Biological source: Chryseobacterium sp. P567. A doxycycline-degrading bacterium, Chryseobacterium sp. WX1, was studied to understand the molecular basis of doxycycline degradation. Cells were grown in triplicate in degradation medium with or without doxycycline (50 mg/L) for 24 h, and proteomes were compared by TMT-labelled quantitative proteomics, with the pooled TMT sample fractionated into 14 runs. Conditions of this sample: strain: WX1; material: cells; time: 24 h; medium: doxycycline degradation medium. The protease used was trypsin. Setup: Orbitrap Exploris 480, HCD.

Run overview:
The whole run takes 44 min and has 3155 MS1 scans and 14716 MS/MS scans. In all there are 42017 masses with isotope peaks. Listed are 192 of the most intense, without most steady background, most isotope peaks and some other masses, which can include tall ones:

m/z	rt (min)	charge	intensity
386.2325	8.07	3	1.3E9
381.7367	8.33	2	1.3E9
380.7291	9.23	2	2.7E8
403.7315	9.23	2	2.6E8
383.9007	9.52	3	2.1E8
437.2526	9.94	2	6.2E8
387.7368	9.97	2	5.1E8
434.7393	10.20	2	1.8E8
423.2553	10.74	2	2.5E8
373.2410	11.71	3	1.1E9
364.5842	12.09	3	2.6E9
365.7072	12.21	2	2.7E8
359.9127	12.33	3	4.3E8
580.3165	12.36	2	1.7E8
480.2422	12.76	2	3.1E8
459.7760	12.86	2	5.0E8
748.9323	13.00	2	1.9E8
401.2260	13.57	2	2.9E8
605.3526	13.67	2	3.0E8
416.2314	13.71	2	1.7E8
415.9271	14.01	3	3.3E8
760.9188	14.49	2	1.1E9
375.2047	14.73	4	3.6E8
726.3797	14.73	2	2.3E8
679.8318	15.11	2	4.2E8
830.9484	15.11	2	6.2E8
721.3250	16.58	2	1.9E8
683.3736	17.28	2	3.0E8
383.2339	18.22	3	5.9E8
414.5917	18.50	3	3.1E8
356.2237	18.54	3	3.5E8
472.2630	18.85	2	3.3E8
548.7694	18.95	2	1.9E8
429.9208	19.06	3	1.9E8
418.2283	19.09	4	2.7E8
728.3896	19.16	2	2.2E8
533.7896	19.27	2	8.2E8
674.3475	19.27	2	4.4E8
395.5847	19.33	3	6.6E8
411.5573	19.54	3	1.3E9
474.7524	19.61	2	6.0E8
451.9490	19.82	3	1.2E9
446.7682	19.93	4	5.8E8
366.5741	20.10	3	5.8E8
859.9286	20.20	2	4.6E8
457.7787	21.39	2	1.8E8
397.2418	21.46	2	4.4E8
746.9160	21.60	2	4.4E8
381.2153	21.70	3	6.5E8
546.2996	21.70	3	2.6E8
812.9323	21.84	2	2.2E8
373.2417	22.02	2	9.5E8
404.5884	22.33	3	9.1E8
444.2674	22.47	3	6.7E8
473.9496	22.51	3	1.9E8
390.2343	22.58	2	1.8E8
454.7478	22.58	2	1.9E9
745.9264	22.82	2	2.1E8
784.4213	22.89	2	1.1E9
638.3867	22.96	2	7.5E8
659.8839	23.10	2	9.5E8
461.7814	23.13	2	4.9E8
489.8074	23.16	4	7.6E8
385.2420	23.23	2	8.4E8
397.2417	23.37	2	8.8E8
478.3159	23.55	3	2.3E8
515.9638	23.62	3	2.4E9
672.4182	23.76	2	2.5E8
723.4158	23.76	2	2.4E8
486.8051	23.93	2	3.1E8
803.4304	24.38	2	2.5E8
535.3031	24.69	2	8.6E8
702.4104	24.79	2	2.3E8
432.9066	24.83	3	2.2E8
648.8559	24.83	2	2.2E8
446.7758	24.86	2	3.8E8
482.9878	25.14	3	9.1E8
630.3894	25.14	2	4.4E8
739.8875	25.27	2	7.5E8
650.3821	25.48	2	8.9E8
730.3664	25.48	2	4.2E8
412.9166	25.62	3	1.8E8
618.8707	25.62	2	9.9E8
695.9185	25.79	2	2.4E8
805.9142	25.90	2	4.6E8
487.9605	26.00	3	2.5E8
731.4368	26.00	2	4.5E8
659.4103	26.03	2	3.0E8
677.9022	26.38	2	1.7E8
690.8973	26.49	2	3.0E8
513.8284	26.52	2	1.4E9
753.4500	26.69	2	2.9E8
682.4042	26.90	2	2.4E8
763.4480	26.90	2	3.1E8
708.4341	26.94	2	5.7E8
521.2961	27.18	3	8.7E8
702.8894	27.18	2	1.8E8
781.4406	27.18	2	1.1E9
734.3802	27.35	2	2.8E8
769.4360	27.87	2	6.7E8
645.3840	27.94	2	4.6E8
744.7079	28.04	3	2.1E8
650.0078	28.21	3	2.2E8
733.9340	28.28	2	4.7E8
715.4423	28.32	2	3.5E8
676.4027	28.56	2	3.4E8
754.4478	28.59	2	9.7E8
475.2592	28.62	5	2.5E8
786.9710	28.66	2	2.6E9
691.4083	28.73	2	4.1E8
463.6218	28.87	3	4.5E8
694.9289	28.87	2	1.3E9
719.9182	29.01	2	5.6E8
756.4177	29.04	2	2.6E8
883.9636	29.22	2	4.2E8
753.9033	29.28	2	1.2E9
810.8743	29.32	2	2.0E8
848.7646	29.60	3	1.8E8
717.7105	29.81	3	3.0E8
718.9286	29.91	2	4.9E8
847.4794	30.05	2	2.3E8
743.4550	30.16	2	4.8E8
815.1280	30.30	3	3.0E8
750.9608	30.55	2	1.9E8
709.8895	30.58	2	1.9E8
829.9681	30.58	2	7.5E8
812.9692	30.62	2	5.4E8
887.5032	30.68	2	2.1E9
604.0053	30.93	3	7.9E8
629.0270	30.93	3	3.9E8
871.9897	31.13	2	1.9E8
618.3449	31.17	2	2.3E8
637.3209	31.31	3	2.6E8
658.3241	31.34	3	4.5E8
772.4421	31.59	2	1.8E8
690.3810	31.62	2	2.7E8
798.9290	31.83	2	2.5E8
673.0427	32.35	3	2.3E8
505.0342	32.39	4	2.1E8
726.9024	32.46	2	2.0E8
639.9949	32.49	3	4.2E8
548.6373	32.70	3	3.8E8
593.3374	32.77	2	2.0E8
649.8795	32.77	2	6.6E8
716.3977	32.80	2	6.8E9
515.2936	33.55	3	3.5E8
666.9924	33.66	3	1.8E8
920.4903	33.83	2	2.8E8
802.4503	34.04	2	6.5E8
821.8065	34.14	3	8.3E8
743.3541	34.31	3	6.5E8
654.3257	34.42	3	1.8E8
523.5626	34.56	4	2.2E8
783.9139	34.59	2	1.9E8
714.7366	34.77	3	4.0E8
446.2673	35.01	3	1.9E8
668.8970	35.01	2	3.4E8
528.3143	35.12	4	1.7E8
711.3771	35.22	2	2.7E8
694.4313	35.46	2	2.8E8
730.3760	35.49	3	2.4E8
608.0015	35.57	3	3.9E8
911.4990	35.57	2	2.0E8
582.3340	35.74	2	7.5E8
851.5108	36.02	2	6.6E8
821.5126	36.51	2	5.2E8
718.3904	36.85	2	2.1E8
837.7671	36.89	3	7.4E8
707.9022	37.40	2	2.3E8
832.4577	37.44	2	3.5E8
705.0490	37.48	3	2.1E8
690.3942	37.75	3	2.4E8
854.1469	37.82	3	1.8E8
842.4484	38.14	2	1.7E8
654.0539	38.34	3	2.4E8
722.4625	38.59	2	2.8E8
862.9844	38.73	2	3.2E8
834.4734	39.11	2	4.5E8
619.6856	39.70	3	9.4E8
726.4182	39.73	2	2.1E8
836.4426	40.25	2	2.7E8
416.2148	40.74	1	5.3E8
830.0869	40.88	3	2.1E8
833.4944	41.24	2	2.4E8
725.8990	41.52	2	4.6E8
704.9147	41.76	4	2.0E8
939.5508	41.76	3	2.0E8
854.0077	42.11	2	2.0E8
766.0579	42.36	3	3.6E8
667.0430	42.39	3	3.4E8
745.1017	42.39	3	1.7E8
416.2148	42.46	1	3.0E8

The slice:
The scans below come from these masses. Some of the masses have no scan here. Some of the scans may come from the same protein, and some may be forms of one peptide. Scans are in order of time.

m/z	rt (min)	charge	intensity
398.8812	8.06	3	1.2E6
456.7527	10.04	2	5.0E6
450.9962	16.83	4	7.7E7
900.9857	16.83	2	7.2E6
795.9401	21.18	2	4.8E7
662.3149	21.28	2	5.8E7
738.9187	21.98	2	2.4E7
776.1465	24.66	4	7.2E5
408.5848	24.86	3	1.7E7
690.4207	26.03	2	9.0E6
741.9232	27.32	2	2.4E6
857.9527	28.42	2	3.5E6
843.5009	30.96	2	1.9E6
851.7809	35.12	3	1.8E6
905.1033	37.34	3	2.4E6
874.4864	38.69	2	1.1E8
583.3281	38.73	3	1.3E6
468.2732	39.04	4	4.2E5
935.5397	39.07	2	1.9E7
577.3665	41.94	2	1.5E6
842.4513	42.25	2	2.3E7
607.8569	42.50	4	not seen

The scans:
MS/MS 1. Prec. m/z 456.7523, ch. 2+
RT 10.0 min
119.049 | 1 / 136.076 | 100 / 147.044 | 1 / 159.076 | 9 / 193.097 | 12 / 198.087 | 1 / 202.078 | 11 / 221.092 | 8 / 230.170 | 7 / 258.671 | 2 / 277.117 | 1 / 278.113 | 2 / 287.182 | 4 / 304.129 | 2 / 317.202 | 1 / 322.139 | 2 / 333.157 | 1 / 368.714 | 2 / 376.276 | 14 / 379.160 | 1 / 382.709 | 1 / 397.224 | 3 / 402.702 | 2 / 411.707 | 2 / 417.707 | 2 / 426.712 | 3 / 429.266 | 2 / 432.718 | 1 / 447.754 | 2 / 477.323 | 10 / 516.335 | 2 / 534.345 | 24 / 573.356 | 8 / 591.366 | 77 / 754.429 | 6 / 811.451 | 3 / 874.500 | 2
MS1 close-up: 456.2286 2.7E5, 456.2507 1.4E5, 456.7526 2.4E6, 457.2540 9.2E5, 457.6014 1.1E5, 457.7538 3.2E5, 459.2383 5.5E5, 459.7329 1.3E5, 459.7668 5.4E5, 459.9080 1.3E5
Sequence: TGYGGTK(+229.16) (secure)
Matched peaks:
y1	376.28
y2	477.32
y3	534.35
y4	591.37
y5	754.43
y6	811.45
b2	159.08
b3	322.14
b4	379.16
y3-H2O	516.34
y4-H2O	573.36
y4-H2O 2+	287.18
y5-H2O 2+	368.71
y6-H2O 2+	397.22
b3-H2O	304.13
int(GY-CO)	193.10
int(GY)	221.09
int(GYG)	278.11
immonium Y	136.08
tag ion	230.17

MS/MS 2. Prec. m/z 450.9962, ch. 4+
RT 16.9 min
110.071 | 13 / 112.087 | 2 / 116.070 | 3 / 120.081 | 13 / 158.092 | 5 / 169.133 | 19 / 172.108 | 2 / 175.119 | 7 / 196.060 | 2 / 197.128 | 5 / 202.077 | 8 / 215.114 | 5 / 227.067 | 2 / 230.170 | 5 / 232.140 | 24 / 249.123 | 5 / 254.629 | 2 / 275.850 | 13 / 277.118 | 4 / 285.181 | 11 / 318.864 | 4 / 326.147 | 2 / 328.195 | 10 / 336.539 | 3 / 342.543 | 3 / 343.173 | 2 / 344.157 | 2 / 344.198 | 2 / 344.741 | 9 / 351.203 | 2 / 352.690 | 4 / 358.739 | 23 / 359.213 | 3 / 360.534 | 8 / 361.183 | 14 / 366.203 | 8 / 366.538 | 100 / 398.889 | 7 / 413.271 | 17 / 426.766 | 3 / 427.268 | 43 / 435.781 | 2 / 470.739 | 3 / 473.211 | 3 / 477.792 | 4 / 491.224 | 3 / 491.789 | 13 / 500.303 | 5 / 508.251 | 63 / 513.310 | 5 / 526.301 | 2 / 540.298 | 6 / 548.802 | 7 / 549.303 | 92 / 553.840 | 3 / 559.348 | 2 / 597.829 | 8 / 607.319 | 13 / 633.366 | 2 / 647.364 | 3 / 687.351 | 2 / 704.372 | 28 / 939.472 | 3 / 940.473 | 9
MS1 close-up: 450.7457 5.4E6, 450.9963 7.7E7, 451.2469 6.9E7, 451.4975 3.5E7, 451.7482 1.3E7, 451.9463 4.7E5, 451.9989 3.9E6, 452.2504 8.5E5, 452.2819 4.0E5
Sequence: (+229.16)-EK(+229.16)HEDPVFEGR (secure)
Matched peaks:
y1	175.12
y2	232.14
y3	361.18
y4	508.25
y4 2+	254.63
y5	607.32
y6	704.37
y6 2+	352.69
b1	359.21
b2 2+	358.74
b3 2+	427.27
b3 3+	285.18
b4 2+	491.79
b4 3+	328.20
b5 2+	549.30
b5 3+	366.54
b6 2+	597.83
b6 3+	398.89
b7 2+	647.36
y1-NH3	158.09
y2-NH3	215.11
y3-H2O	343.17
y3-NH3	344.16
y4-NH3	491.22
y6-NH3	687.35
b5-H2O 2+	540.30
int(PV-CO)	169.13
int(PV)	197.13
int(FE-CO)	249.12
int(FE)	277.12
int(PVF)	344.20
immonium H	110.07
immonium R-NH3	112.09
immonium F	120.08
tag ion	230.17

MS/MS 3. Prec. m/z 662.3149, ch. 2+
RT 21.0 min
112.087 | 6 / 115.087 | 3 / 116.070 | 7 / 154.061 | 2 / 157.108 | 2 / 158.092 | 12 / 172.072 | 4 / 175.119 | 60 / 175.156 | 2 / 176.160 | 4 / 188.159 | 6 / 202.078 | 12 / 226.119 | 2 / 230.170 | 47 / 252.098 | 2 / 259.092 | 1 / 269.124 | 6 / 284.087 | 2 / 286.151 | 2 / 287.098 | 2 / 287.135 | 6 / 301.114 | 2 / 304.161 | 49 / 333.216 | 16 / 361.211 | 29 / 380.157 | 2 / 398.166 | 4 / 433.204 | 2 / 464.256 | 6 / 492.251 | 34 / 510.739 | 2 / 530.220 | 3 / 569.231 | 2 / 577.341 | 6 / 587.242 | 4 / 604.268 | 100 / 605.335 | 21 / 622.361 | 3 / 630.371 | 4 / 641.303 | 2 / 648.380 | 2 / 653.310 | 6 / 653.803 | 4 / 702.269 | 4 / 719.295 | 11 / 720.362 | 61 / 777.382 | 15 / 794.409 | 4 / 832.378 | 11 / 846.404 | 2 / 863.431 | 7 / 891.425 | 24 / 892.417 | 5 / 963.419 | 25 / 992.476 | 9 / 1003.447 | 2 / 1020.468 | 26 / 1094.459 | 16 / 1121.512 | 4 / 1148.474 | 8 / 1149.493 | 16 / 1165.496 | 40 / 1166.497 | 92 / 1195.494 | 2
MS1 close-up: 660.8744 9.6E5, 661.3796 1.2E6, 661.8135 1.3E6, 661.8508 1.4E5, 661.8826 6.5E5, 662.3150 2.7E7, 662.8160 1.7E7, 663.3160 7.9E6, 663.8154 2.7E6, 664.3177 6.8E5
Sequence: (+229.16)-MMIN(+0.98)GNEER (secure)
Matched peaks:
y1	175.12
y2	304.16
y3	433.20
y5	604.27
y6	719.30
y7	832.38
y8	963.42
b1	361.21
b2	492.25
b3	605.34
b4	720.36
b5	777.38
b6	891.43
b7	1020.47
y1-H2O	157.11
y1-NH3	158.09
y2-H2O	286.15
y2-NH3	287.14
y4-NH3	530.22
y5-NH3	587.24
y6-NH3	702.27
b7-NH3	1003.45
a1	333.22
a2	464.26
a3	577.34
a6	863.43
a7	992.48
parent-H2O 2+	653.31
parent-NH3 2+	653.80
int(GN)	172.07
int(EE)	259.09
int(N(+0.98)GN)	287.10
int(GNE)	301.11
immonium R-NH3	112.09
tag ion	230.17

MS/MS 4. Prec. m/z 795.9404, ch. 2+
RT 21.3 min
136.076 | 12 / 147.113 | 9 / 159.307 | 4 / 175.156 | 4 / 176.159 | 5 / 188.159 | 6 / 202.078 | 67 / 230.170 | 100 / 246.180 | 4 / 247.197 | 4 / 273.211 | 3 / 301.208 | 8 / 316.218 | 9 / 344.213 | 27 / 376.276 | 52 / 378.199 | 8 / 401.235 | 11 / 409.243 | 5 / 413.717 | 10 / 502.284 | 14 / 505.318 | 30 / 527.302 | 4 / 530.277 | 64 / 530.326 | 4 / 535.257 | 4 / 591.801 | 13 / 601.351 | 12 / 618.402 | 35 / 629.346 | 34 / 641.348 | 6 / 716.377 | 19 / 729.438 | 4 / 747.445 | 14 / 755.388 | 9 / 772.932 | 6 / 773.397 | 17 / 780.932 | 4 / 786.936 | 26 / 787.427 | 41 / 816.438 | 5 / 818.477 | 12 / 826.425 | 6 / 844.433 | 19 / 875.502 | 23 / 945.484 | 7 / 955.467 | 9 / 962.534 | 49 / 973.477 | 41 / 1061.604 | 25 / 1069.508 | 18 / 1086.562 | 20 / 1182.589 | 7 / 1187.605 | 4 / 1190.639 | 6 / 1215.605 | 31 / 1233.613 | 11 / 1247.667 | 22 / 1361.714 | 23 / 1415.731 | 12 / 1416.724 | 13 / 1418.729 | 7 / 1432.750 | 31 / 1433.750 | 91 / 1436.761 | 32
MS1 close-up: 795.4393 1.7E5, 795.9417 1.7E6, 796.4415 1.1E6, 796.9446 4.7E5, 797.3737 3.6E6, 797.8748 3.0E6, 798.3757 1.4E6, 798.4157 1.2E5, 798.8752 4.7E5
Sequence: (+229.16)-NGEVSGAEIEK(+229.16) (secure)
Matched peaks:
y1	376.28
y2	505.32
y3	618.40
y4	747.45
y5	818.48
y6	875.50
y7	962.53
y8	1061.60
y9	1190.64
y10	1247.67
b1	344.21
b2	401.24
b3	530.28
b4	629.35
b5	716.38
b6	773.40
b7	844.43
b8	973.48
b9	1086.56
b10	1215.61
y4-H2O	729.44
b6-H2O	755.39
b7-H2O	826.43
b8-H2O	955.47
a1	316.22
a3	502.28
a4	601.35
a7	816.44
a8	945.48
a10	1187.61
parent-H2O 2+	786.94
parent-NH3 2+	787.43
tag ion	230.17

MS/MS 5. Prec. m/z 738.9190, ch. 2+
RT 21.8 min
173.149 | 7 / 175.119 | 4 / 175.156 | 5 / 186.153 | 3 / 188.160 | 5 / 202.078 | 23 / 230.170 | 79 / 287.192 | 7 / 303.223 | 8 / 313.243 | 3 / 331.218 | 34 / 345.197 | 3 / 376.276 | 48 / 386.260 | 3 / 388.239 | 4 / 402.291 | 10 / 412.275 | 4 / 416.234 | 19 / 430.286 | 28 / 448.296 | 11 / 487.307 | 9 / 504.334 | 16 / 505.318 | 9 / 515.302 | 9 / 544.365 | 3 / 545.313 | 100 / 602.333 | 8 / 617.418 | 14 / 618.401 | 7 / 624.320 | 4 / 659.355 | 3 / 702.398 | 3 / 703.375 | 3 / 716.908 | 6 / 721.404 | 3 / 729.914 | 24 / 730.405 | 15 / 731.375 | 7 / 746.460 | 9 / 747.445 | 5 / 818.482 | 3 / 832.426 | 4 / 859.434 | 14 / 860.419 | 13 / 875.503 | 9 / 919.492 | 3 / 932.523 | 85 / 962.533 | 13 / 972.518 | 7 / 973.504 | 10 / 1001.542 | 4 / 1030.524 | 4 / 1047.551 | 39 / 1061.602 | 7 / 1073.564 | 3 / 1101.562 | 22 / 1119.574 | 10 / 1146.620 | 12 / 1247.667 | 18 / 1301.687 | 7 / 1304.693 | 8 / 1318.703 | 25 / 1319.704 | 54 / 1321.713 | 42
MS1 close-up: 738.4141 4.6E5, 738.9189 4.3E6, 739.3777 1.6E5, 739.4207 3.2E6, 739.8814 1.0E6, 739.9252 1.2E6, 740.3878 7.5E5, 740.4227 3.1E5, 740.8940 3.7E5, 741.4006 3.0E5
Against scan 4, this peptide measures about 114.04 Da lighter. Shared peaks include scan 4's y1, y2, y3, y4, y5, y6, y7 and y8. Moved by the same mass: that scan's b2 to 287.19 (b1 here), b3 to 416.23 (b2 here), b4 to 515.30 (b3 here), b5 to 602.33 (b4 here), b6 to 659.36 (b5 here).
Sequence: (+229.16)-GEVSGAEIEK(+229.16) (secure)
Matched peaks:
y1	376.28
y2	505.32
y3	618.40
y4	747.45
y5	818.48
y6	875.50
y7	962.53
y8	1061.60
b1	287.19
b2	416.23
b3	515.30
b4	602.33
b5	659.36
b7	859.43
b8	972.52
b9	1101.56
a2	388.24
a3	487.31
a9	1073.56
parent-H2O 2+	729.91
tag ion	230.17

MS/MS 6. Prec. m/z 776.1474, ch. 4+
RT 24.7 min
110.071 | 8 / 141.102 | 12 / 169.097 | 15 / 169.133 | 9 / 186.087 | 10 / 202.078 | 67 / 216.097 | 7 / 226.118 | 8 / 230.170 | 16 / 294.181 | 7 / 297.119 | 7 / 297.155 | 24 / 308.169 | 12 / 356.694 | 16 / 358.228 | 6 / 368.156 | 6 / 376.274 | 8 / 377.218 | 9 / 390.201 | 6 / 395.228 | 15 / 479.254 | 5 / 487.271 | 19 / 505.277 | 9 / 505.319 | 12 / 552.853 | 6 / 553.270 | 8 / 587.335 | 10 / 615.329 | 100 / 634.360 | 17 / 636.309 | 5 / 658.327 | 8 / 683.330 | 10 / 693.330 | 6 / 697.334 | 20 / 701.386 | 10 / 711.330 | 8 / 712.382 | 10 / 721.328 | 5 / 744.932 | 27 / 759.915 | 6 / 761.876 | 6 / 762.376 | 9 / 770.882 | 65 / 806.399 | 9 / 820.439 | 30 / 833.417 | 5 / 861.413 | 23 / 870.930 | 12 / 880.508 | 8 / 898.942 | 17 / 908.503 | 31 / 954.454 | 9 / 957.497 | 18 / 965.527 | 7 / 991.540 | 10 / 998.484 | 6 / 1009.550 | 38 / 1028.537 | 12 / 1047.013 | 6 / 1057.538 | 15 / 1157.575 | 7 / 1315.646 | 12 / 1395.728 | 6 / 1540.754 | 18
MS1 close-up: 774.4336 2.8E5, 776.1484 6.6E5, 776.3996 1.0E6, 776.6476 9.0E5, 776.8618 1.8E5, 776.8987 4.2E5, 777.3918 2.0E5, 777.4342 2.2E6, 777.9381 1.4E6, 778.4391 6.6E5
Sequence: (+229.16)-QEQPPVTPAQGGAAPQGTEAHWEK(+229.16)E (secure)
Matched peaks:
y2	505.32
y3	634.36
y4	820.44
y5	957.50
y5 2+	479.25
y6	1028.54
y7	1157.58
y9	1315.65
y9 2+	658.33
y11	1540.75
y11 2+	770.88
y12 2+	806.40
y15 2+	898.94
y17 2+	998.48
y18 2+	1047.01
b1	358.23
b2	487.27
b3	615.33
b4	712.38
b6	908.50
b7	1009.55
y11-H2O 2+	761.88
y11-NH3 2+	762.38
y16-NH3 2+	954.45
b7-H2O	991.54
a3	587.34
a6	880.51
int(PA-CO)	141.10
int(PA)	169.10
int(QG)	186.09
int(QP)	226.12
int(PPV)	294.18
int(PAQ)	297.16
int(PPVT)	395.23
immonium H	110.07
tag ion	230.17

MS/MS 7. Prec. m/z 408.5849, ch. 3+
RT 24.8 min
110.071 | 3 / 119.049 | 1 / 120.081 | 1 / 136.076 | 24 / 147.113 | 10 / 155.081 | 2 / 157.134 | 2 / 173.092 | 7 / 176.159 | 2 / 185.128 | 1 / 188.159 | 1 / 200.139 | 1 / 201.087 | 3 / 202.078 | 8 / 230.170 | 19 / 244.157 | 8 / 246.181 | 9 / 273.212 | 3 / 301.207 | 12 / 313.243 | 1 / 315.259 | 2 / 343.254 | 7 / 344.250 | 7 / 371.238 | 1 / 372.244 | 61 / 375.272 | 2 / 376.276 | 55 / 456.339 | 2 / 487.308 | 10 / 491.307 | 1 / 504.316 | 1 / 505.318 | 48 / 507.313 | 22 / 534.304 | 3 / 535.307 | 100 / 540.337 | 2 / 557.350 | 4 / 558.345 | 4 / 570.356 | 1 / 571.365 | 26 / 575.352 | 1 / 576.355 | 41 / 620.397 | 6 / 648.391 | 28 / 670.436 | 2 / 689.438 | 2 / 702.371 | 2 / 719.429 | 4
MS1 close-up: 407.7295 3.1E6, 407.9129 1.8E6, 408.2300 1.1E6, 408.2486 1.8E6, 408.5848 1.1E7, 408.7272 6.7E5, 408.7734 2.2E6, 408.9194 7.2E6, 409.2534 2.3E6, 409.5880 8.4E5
Sequence: (+229.16)-AAYLAEK(+229.16) (probable)
Matched peaks:
y1	376.28
y2	505.32
y3	576.36
y4	689.44
b1	301.21
b2	372.24
b3	535.31
b4	648.39
b5	719.43
y2-H2O	487.31
y2-H2O 2+	244.16
y3-H2O	558.35
a1	273.21
a2	344.25
a3	507.31
a4	620.40
int(LA-CO)	157.13
int(AE-CO)	173.09
int(LA)	185.13
int(AE)	201.09
immonium Y	136.08
tag ion	230.17

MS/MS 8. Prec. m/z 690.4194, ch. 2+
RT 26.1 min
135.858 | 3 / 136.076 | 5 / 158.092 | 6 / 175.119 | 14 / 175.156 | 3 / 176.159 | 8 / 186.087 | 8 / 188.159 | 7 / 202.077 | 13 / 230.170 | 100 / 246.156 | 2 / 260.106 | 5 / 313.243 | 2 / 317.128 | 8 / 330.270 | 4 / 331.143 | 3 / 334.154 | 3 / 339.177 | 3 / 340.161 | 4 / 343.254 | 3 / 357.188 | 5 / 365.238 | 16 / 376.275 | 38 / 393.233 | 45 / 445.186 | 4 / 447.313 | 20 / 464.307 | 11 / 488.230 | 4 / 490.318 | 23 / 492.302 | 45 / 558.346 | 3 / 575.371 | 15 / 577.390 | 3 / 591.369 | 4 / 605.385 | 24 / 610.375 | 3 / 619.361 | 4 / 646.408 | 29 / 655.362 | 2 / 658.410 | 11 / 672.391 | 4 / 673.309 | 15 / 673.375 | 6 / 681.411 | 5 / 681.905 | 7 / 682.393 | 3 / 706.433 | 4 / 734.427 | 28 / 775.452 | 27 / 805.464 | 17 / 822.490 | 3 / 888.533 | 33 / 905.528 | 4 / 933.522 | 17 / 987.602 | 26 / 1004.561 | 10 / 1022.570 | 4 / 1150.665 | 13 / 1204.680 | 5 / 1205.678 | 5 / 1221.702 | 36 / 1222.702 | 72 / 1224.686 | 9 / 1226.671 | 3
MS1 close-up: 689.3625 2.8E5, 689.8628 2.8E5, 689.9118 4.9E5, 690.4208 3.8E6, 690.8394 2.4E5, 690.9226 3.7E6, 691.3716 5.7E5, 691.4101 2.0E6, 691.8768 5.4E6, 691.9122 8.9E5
Sequence: (+229.16)-YVIEAQAK(+229.16) (secure)
Matched peaks:
y1	376.28
y2	447.31
y3	575.37
y4	646.41
y5	775.45
y6	888.53
y7	987.60
b1	393.23
b2	492.30
b3	605.39
b4	734.43
b5	805.46
b6	933.52
b7	1004.56
y3-NH3	558.35
a1	365.24
a2	464.31
a3	577.39
a4	706.43
a6	905.53
parent-H2O 2+	681.41
parent-NH3 2+	681.91
immonium Y	136.08
tag ion	230.17

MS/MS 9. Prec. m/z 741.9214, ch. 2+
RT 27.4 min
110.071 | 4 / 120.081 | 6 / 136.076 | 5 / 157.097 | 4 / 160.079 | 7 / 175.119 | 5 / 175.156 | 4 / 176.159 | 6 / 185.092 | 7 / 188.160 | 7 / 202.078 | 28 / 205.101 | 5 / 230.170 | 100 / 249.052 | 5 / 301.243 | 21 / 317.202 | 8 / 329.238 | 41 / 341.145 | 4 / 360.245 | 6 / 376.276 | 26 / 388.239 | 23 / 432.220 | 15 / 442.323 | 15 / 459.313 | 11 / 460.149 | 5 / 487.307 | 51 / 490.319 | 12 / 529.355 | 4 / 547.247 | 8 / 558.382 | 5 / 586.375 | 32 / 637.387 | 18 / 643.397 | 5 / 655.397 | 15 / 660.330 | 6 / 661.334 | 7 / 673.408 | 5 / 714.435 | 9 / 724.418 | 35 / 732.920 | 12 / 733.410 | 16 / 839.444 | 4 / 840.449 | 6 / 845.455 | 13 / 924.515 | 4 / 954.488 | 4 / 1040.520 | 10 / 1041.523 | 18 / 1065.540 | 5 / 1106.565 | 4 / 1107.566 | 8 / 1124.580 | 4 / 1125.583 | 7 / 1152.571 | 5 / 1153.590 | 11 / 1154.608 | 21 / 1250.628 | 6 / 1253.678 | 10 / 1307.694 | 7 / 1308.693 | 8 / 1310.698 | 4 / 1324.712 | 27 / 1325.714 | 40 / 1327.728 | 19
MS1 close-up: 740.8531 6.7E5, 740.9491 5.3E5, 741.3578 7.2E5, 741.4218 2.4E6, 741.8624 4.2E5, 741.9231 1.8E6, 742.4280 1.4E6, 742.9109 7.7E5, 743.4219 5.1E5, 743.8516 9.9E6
Sequence: (+229.16)-GVADVSSFGGK(+229.16) selected as M+1 (outside chance); or (+229.16)-VGADVSSFGGK(+229.16) selected as M+1 (outside chance)
These differ by one swap of neighbours.
Matched peaks for the leading candidate:
y1	376.28
y3	490.32
y4	637.39
y5	724.42
b7	845.46
b10	1106.57
immonium F	120.08
tag ion	230.17
b10 isotope	1107.57

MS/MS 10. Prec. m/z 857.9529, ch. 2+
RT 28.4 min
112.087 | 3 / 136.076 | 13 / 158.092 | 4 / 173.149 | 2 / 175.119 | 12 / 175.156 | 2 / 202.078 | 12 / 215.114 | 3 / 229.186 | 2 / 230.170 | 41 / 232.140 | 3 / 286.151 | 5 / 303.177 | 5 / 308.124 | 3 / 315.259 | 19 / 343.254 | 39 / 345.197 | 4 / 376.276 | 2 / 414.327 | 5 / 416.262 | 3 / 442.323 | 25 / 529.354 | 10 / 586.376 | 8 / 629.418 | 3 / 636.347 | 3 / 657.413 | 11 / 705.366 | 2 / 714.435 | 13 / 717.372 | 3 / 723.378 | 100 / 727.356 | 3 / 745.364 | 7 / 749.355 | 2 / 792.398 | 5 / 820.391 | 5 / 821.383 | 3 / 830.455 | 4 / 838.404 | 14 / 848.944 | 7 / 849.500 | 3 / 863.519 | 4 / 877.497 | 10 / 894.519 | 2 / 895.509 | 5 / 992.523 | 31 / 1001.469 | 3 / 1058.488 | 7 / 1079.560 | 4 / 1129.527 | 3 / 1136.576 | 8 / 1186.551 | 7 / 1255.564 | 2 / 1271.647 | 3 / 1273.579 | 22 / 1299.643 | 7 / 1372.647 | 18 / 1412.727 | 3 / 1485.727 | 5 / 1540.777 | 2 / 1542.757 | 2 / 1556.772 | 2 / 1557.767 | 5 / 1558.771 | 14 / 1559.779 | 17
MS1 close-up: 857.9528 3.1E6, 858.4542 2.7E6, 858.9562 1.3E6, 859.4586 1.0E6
Sequence: (+229.16)-LVSGAGYN(+0.98)SGYIAGR (secure)
Matched peaks:
y1	175.12
y2	232.14
y3	303.18
y4	416.26
y6	636.35
y7	723.38
y8	838.40
y9	1001.47
y10	1058.49
y11	1129.53
y12	1186.55
y13	1273.58
y14	1372.65
b1	343.25
b2	442.32
b3	529.35
b4	586.38
b5	657.41
b6	714.44
b7	877.50
b8	992.52
b9	1079.56
b10	1136.58
b11	1299.64
b12	1412.73
b14	1540.78
y1-NH3	158.09
y2-NH3	215.11
y3-NH3	286.15
y7-H2O	705.37
y8-H2O	820.39
y8-NH3	821.38
y13-H2O	1255.56
a1	315.26
a2	414.33
a5	629.42
a7	849.50
a11	1271.65
parent-H2O 2+	848.94
int(SGY)	308.12
immonium R-NH3	112.09
immonium Y	136.08
tag ion	230.17

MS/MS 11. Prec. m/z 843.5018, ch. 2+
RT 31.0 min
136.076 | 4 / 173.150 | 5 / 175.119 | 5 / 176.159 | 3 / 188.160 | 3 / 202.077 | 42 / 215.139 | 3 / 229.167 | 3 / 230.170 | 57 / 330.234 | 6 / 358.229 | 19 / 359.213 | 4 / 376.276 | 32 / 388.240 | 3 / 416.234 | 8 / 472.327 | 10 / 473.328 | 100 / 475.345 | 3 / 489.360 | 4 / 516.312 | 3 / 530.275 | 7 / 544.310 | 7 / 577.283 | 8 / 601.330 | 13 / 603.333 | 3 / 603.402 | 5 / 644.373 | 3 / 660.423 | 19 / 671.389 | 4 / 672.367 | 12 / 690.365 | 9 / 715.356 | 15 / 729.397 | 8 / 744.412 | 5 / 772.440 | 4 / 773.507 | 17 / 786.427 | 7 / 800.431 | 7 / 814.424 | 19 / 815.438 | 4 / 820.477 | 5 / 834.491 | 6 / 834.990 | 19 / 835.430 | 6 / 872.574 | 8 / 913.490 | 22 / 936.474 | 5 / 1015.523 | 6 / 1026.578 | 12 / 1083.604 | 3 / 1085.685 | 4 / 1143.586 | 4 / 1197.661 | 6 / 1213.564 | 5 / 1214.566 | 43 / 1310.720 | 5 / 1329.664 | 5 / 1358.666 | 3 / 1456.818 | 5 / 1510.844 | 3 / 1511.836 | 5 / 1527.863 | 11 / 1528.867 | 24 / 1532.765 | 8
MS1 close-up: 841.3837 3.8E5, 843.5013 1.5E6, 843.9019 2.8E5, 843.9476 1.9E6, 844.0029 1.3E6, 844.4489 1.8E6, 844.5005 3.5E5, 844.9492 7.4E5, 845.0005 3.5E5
Sequence: (+229.16)-GENANVVIGNIK(+229.16) (secure)
Matched peaks:
y1	376.28
y2	489.36
y3	603.40
y4	660.42
y5	773.51
y6	872.57
y8	1085.69
b2	416.23
b3	530.28
b5	715.36
b6	814.42
b7	913.49
b8	1026.58
b9	1083.60
b11	1310.72
a2	388.24
a6	786.43
parent-H2O 2+	834.49
parent-NH3 2+	834.99
tag ion	230.17

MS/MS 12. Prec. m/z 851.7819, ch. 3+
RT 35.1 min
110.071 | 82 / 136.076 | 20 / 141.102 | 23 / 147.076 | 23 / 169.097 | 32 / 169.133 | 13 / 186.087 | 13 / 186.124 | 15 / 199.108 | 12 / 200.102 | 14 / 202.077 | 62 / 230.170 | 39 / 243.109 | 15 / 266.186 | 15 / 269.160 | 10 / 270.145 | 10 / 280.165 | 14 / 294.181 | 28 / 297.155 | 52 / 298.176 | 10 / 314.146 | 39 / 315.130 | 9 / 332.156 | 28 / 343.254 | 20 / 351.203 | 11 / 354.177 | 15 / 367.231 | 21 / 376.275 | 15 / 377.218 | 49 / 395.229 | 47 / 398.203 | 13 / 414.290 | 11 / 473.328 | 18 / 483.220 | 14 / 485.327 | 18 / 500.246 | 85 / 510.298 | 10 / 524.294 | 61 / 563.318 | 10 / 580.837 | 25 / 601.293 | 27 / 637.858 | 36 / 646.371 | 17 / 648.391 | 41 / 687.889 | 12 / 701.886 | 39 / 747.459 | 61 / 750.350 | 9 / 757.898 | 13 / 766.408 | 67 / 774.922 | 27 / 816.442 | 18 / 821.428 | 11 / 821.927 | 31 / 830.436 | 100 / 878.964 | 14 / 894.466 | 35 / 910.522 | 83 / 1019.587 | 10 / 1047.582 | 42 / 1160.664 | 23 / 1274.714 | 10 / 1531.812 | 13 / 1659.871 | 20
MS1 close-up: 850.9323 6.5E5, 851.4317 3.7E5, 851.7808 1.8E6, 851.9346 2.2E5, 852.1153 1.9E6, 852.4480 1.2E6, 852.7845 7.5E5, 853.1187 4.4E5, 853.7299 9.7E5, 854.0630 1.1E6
Sequence: (+229.16)-IAAYVYHINQEQPPVTPAQGGA (secure)
Matched peaks:
y2	147.08
y4	332.16
y6	500.25
y7	601.29
y10	894.47
b1	343.25
b2	414.29
b3	485.33
b4	648.39
b5	747.46
b6	910.52
b7	1047.58
b7 2+	524.29
b8	1160.66
b8 2+	580.84
b9	1274.71
b9 2+	637.86
b10 2+	701.89
b11	1531.81
b11 2+	766.41
b12	1659.87
b12 2+	830.44
b13 2+	878.96
y3-H2O	186.09
y4-H2O	314.15
y4-NH3	315.13
y6-NH3	483.22
b11-NH3 2+	757.90
b12-H2O 2+	821.43
b12-NH3 2+	821.93
a7	1019.59
int(PA-CO)	141.10
int(PA)	169.10
int(TP)	199.11
int(AQ)	200.10
int(NQ)	243.11
int(TPA)	270.15
int(PVT-H2O)	280.17
int(PPV)	294.18
int(PAQ)	297.16
int(PVT)	298.18
int(PAQG)	354.18
int(PPVT)	395.23
int(TPAQ)	398.20
int(PPVTPA)	563.32
immonium H	110.07
immonium Y	136.08
tag ion	230.17

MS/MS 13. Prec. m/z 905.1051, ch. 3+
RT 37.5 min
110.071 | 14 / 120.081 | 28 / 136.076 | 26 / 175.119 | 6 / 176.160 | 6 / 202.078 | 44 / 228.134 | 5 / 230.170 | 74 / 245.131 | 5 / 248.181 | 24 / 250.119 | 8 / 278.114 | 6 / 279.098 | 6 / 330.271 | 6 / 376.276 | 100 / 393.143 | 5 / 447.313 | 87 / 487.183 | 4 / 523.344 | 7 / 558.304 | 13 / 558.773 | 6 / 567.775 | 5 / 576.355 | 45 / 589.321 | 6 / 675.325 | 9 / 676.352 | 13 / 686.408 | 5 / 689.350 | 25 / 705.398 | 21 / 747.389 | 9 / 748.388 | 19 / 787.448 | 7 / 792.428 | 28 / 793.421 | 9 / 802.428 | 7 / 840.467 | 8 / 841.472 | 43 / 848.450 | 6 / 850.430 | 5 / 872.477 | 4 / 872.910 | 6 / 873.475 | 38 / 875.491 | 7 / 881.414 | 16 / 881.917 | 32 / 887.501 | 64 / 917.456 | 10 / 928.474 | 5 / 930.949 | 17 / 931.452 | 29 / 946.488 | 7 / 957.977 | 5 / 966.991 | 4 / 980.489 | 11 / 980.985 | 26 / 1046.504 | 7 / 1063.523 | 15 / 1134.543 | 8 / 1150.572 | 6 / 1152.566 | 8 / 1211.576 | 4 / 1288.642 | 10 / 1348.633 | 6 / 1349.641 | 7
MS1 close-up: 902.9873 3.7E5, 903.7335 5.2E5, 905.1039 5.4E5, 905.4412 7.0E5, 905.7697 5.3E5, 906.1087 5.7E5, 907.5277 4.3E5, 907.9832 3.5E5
Sequence: (+229.16)-GYVLTC(+57.02)QC(+57.02)HPTTNVVMLNYDV (uncertain)
Matched peaks:
b8	1211.58
b9	1348.63
b13 2+	881.41
b14 2+	930.95
b15 2+	980.49
b13-NH3 2+	872.91
b18-H2O 2+	1150.57
immonium H	110.07
immonium Y	136.08
tag ion	230.17
b13 2+ isotope	881.92
b14 2+ isotope	931.45
b9 isotope	1349.64

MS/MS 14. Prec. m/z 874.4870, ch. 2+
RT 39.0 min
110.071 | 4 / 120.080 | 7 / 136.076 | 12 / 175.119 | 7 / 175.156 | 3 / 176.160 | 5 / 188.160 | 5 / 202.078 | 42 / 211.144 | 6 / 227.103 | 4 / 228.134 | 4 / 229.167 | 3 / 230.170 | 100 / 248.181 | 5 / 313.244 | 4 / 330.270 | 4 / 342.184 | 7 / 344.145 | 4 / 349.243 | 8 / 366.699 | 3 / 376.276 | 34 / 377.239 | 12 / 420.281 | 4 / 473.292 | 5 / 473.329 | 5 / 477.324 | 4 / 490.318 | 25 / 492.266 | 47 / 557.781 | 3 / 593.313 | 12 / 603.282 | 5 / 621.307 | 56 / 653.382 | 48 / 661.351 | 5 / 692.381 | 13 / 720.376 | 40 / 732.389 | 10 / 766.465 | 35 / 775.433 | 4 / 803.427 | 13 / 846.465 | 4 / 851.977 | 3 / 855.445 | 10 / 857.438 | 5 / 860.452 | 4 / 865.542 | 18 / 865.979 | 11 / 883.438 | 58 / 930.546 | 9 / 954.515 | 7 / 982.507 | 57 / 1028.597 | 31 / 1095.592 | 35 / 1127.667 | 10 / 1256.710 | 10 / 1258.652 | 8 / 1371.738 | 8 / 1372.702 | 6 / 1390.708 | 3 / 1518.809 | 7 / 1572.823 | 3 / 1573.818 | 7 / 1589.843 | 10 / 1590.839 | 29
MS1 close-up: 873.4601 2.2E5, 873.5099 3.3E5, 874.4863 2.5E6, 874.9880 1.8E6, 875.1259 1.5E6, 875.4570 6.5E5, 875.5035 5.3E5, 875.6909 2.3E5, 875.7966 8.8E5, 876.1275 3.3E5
Sequence: (+229.16)-FDEVYVIYNK(+229.16) (secure)
Matched peaks:
y1	376.28
y2	490.32
y3	653.38
y4	766.47
y5	865.54
y6	1028.60
y7	1127.67
y8	1256.71
y9	1371.74
b1	377.24
b2	492.27
b3	621.31
b4	720.38
b5	883.44
b6	982.51
b7	1095.59
b8	1258.65
b9	1372.70
y2-NH3	473.29
a1	349.24
a3	593.31
a4	692.38
a5	855.45
a6	954.52
parent-NH3 2+	865.98
int(DEV)	344.15
immonium F	120.08
immonium Y	136.08
tag ion	230.17

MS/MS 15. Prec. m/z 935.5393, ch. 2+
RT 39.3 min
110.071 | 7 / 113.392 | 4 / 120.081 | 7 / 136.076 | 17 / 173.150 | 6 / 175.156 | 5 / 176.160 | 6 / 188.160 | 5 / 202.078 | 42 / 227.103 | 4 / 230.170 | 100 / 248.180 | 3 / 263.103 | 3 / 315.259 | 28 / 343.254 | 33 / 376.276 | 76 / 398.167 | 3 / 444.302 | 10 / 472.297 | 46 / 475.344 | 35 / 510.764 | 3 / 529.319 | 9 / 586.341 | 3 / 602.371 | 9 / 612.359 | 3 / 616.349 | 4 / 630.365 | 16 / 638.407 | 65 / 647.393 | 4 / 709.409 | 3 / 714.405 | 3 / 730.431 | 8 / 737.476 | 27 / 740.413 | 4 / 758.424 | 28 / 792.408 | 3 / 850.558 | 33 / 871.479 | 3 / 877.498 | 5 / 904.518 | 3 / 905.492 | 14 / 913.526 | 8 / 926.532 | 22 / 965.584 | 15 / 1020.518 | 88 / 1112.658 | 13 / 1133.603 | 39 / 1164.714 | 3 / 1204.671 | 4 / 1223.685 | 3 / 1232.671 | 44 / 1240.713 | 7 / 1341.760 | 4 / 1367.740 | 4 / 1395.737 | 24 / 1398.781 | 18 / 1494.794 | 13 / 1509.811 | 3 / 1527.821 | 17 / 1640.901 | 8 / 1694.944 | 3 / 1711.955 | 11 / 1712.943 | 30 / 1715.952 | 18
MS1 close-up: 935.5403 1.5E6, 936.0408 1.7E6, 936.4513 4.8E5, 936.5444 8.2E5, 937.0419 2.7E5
Sequence: (+229.16)-IEGTQFDVVYIK(+229.16) (secure)
Matched peaks:
y1	376.28
y5	850.56
y6	965.58
y7	1112.66
y8	1240.71
y9	1341.76
y10	1398.78
y11	1527.82
b1	343.25
b2	472.30
b3	529.32
b4	630.37
b5	758.42
b6	905.49
b7	1020.52
b11	1494.79
y8-NH3	1223.69
y11-H2O	1509.81
b4-H2O	612.36
b5-H2O	740.41
a1	315.26
a2	444.30
a4	602.37
a5	730.43
a6	877.50
parent-H2O 2+	926.53
int(FD)	263.10
immonium F	120.08
immonium Y	136.08
tag ion	230.17

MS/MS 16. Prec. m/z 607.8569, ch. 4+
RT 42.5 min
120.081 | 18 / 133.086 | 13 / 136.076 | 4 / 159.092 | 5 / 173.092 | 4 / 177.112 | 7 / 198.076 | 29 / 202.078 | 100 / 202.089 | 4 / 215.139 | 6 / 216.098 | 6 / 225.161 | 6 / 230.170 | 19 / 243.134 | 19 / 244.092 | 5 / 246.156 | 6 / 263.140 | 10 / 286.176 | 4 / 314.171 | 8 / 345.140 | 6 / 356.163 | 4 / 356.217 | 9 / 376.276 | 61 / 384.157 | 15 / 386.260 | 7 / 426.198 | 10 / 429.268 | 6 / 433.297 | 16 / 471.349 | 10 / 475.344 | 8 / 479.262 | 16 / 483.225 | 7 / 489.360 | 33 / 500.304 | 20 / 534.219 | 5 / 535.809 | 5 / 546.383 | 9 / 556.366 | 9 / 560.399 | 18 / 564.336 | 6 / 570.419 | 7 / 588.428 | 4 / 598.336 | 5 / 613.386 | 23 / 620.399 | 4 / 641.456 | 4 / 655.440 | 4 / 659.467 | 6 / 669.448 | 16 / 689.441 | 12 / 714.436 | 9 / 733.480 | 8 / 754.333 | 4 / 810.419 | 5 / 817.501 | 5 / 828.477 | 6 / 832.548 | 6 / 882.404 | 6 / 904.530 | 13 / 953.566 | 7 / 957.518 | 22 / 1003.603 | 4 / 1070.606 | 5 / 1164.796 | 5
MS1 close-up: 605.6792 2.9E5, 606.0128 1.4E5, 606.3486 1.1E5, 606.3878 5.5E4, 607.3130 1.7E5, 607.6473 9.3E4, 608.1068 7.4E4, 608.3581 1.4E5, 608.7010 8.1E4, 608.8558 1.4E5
Sequence: (+229.16)-QAAITNEILEIVSGAEALK(+229.16) (secure)
Matched peaks:
y1	376.28
y2	489.36
y3	560.40
y4	689.44
y6	817.50
y7	904.53
y8	1003.60
b2	429.27
b3	500.30
b4	613.39
b5	714.44
b6	828.48
b7	957.52
b8	1070.61
y2-H2O	471.35
int(SGA)	216.10
int(AIT)	286.18
int(EAL)	314.17
int(TNE)	345.14
int(EIL)	356.22
tag ion	230.17

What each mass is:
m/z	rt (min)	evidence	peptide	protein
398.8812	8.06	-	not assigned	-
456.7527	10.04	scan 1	TGYGGTK(+229.16)	Band 7 family protein (A0A0N0IVG0)
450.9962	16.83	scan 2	(+229.16)-EK(+229.16)HEDPVFEGR	2Fe-2S iron-sulfur cluster binding domain-containing protein (A0A411DSN3)
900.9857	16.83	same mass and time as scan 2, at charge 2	(+229.16)-EK(+229.16)HEDPVFEGR	2Fe-2S iron-sulfur cluster binding domain-containing protein (A0A411DSN3)
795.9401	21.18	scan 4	(+229.16)-NGEVSGAEIEK(+229.16)	C-type cytochrome (A0A411DP69)
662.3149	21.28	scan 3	(+229.16)-MMIN(+0.98)GNEER	2Fe-2S iron-sulfur cluster binding domain-containing protein (A0A411DSN3)
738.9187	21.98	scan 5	(+229.16)-GEVSGAEIEK(+229.16)	C-type cytochrome (A0A411DP69)
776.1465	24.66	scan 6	(+229.16)-QEQPPVTPAQGGAAPQGTEAHWEK(+229.16)E	C-type cytochrome (A0A411DP69)
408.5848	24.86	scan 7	(+229.16)-AAYLAEK(+229.16)	C-type cytochrome (A0A411DP69)
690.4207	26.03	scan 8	(+229.16)-YVIEAQAK(+229.16)	Band 7 family protein (A0A0N0IVG0)
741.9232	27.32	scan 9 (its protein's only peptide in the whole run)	(+229.16)-GVADVSSFGGK(+229.16) selected as M+1 (only a guess)	CusA/CzcA family heavy metal efflux RND transporter (A0A411DL37), if the peptide is right (rests on one peptide)
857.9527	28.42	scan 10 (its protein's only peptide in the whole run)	(+229.16)-LVSGAGYN(+0.98)SGYIAGR	Aldo/keto reductase (A0A411DL31) (rests on one peptide)
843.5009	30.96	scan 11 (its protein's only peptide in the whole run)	(+229.16)-GENANVVIGNIK(+229.16)	CusA/CzcA family heavy metal efflux RND transporter (A0A411DL37) (rests on one peptide)
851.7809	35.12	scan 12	(+229.16)-IAAYVYHINQEQPPVTPAQGGA	C-type cytochrome (A0A411DP69)
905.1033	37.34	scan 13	(+229.16)-GYVLTC(+57.02)QC(+57.02)HPTTNVVMLNYDV (only a guess)	2Fe-2S iron-sulfur cluster binding domain-containing protein (A0A411DSN3), if the peptide is right
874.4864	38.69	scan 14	(+229.16)-FDEVYVIYNK(+229.16)	atpG
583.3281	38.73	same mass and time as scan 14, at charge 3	(+229.16)-FDEVYVIYNK(+229.16)	atpG
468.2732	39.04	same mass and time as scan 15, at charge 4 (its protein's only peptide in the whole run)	(+229.16)-IEGTQFDVVYIK(+229.16)	Lipocalin-like domain-containing protein (A0A411DIG0) (rests on one peptide)
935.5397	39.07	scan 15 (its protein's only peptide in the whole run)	(+229.16)-IEGTQFDVVYIK(+229.16)	Lipocalin-like domain-containing protein (A0A411DIG0) (rests on one peptide)
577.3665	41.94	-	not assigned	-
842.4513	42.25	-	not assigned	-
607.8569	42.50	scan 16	(+229.16)-QAAITNEILEIVSGAEALK(+229.16)	atpG

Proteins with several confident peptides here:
- Scans 1 and 8: 2 peptides of Band 7 family protein (AOB46_13945, A0A0N0IVG0, Chryseobacterium indologenes). These scans cover residues 39-45 and 417-424 of its 673 residues.
- Scans 2 and 3: 2 peptides of 2Fe-2S iron-sulfur cluster binding domain-containing protein (EU348_20020, A0A411DSN3, Chryseobacterium indologenes). These scans cover residues 46-54 and 183-193 of its 361 residues. Scan 13 may belong here too.
- Scans 4, 5, 6, 7 and 12: 5 peptides of C-type cytochrome (EU348_13255, A0A411DP69, Chryseobacterium indologenes). These scans cover residues 72-78 and 249-293 of its 293 residues.
- Scans 14 and 16: 2 peptides of ATP synthase gamma chain (atpG, A0A411DIA2, Chryseobacterium indologenes). These scans cover residues 163-172 and 267-285 of its 287 residues.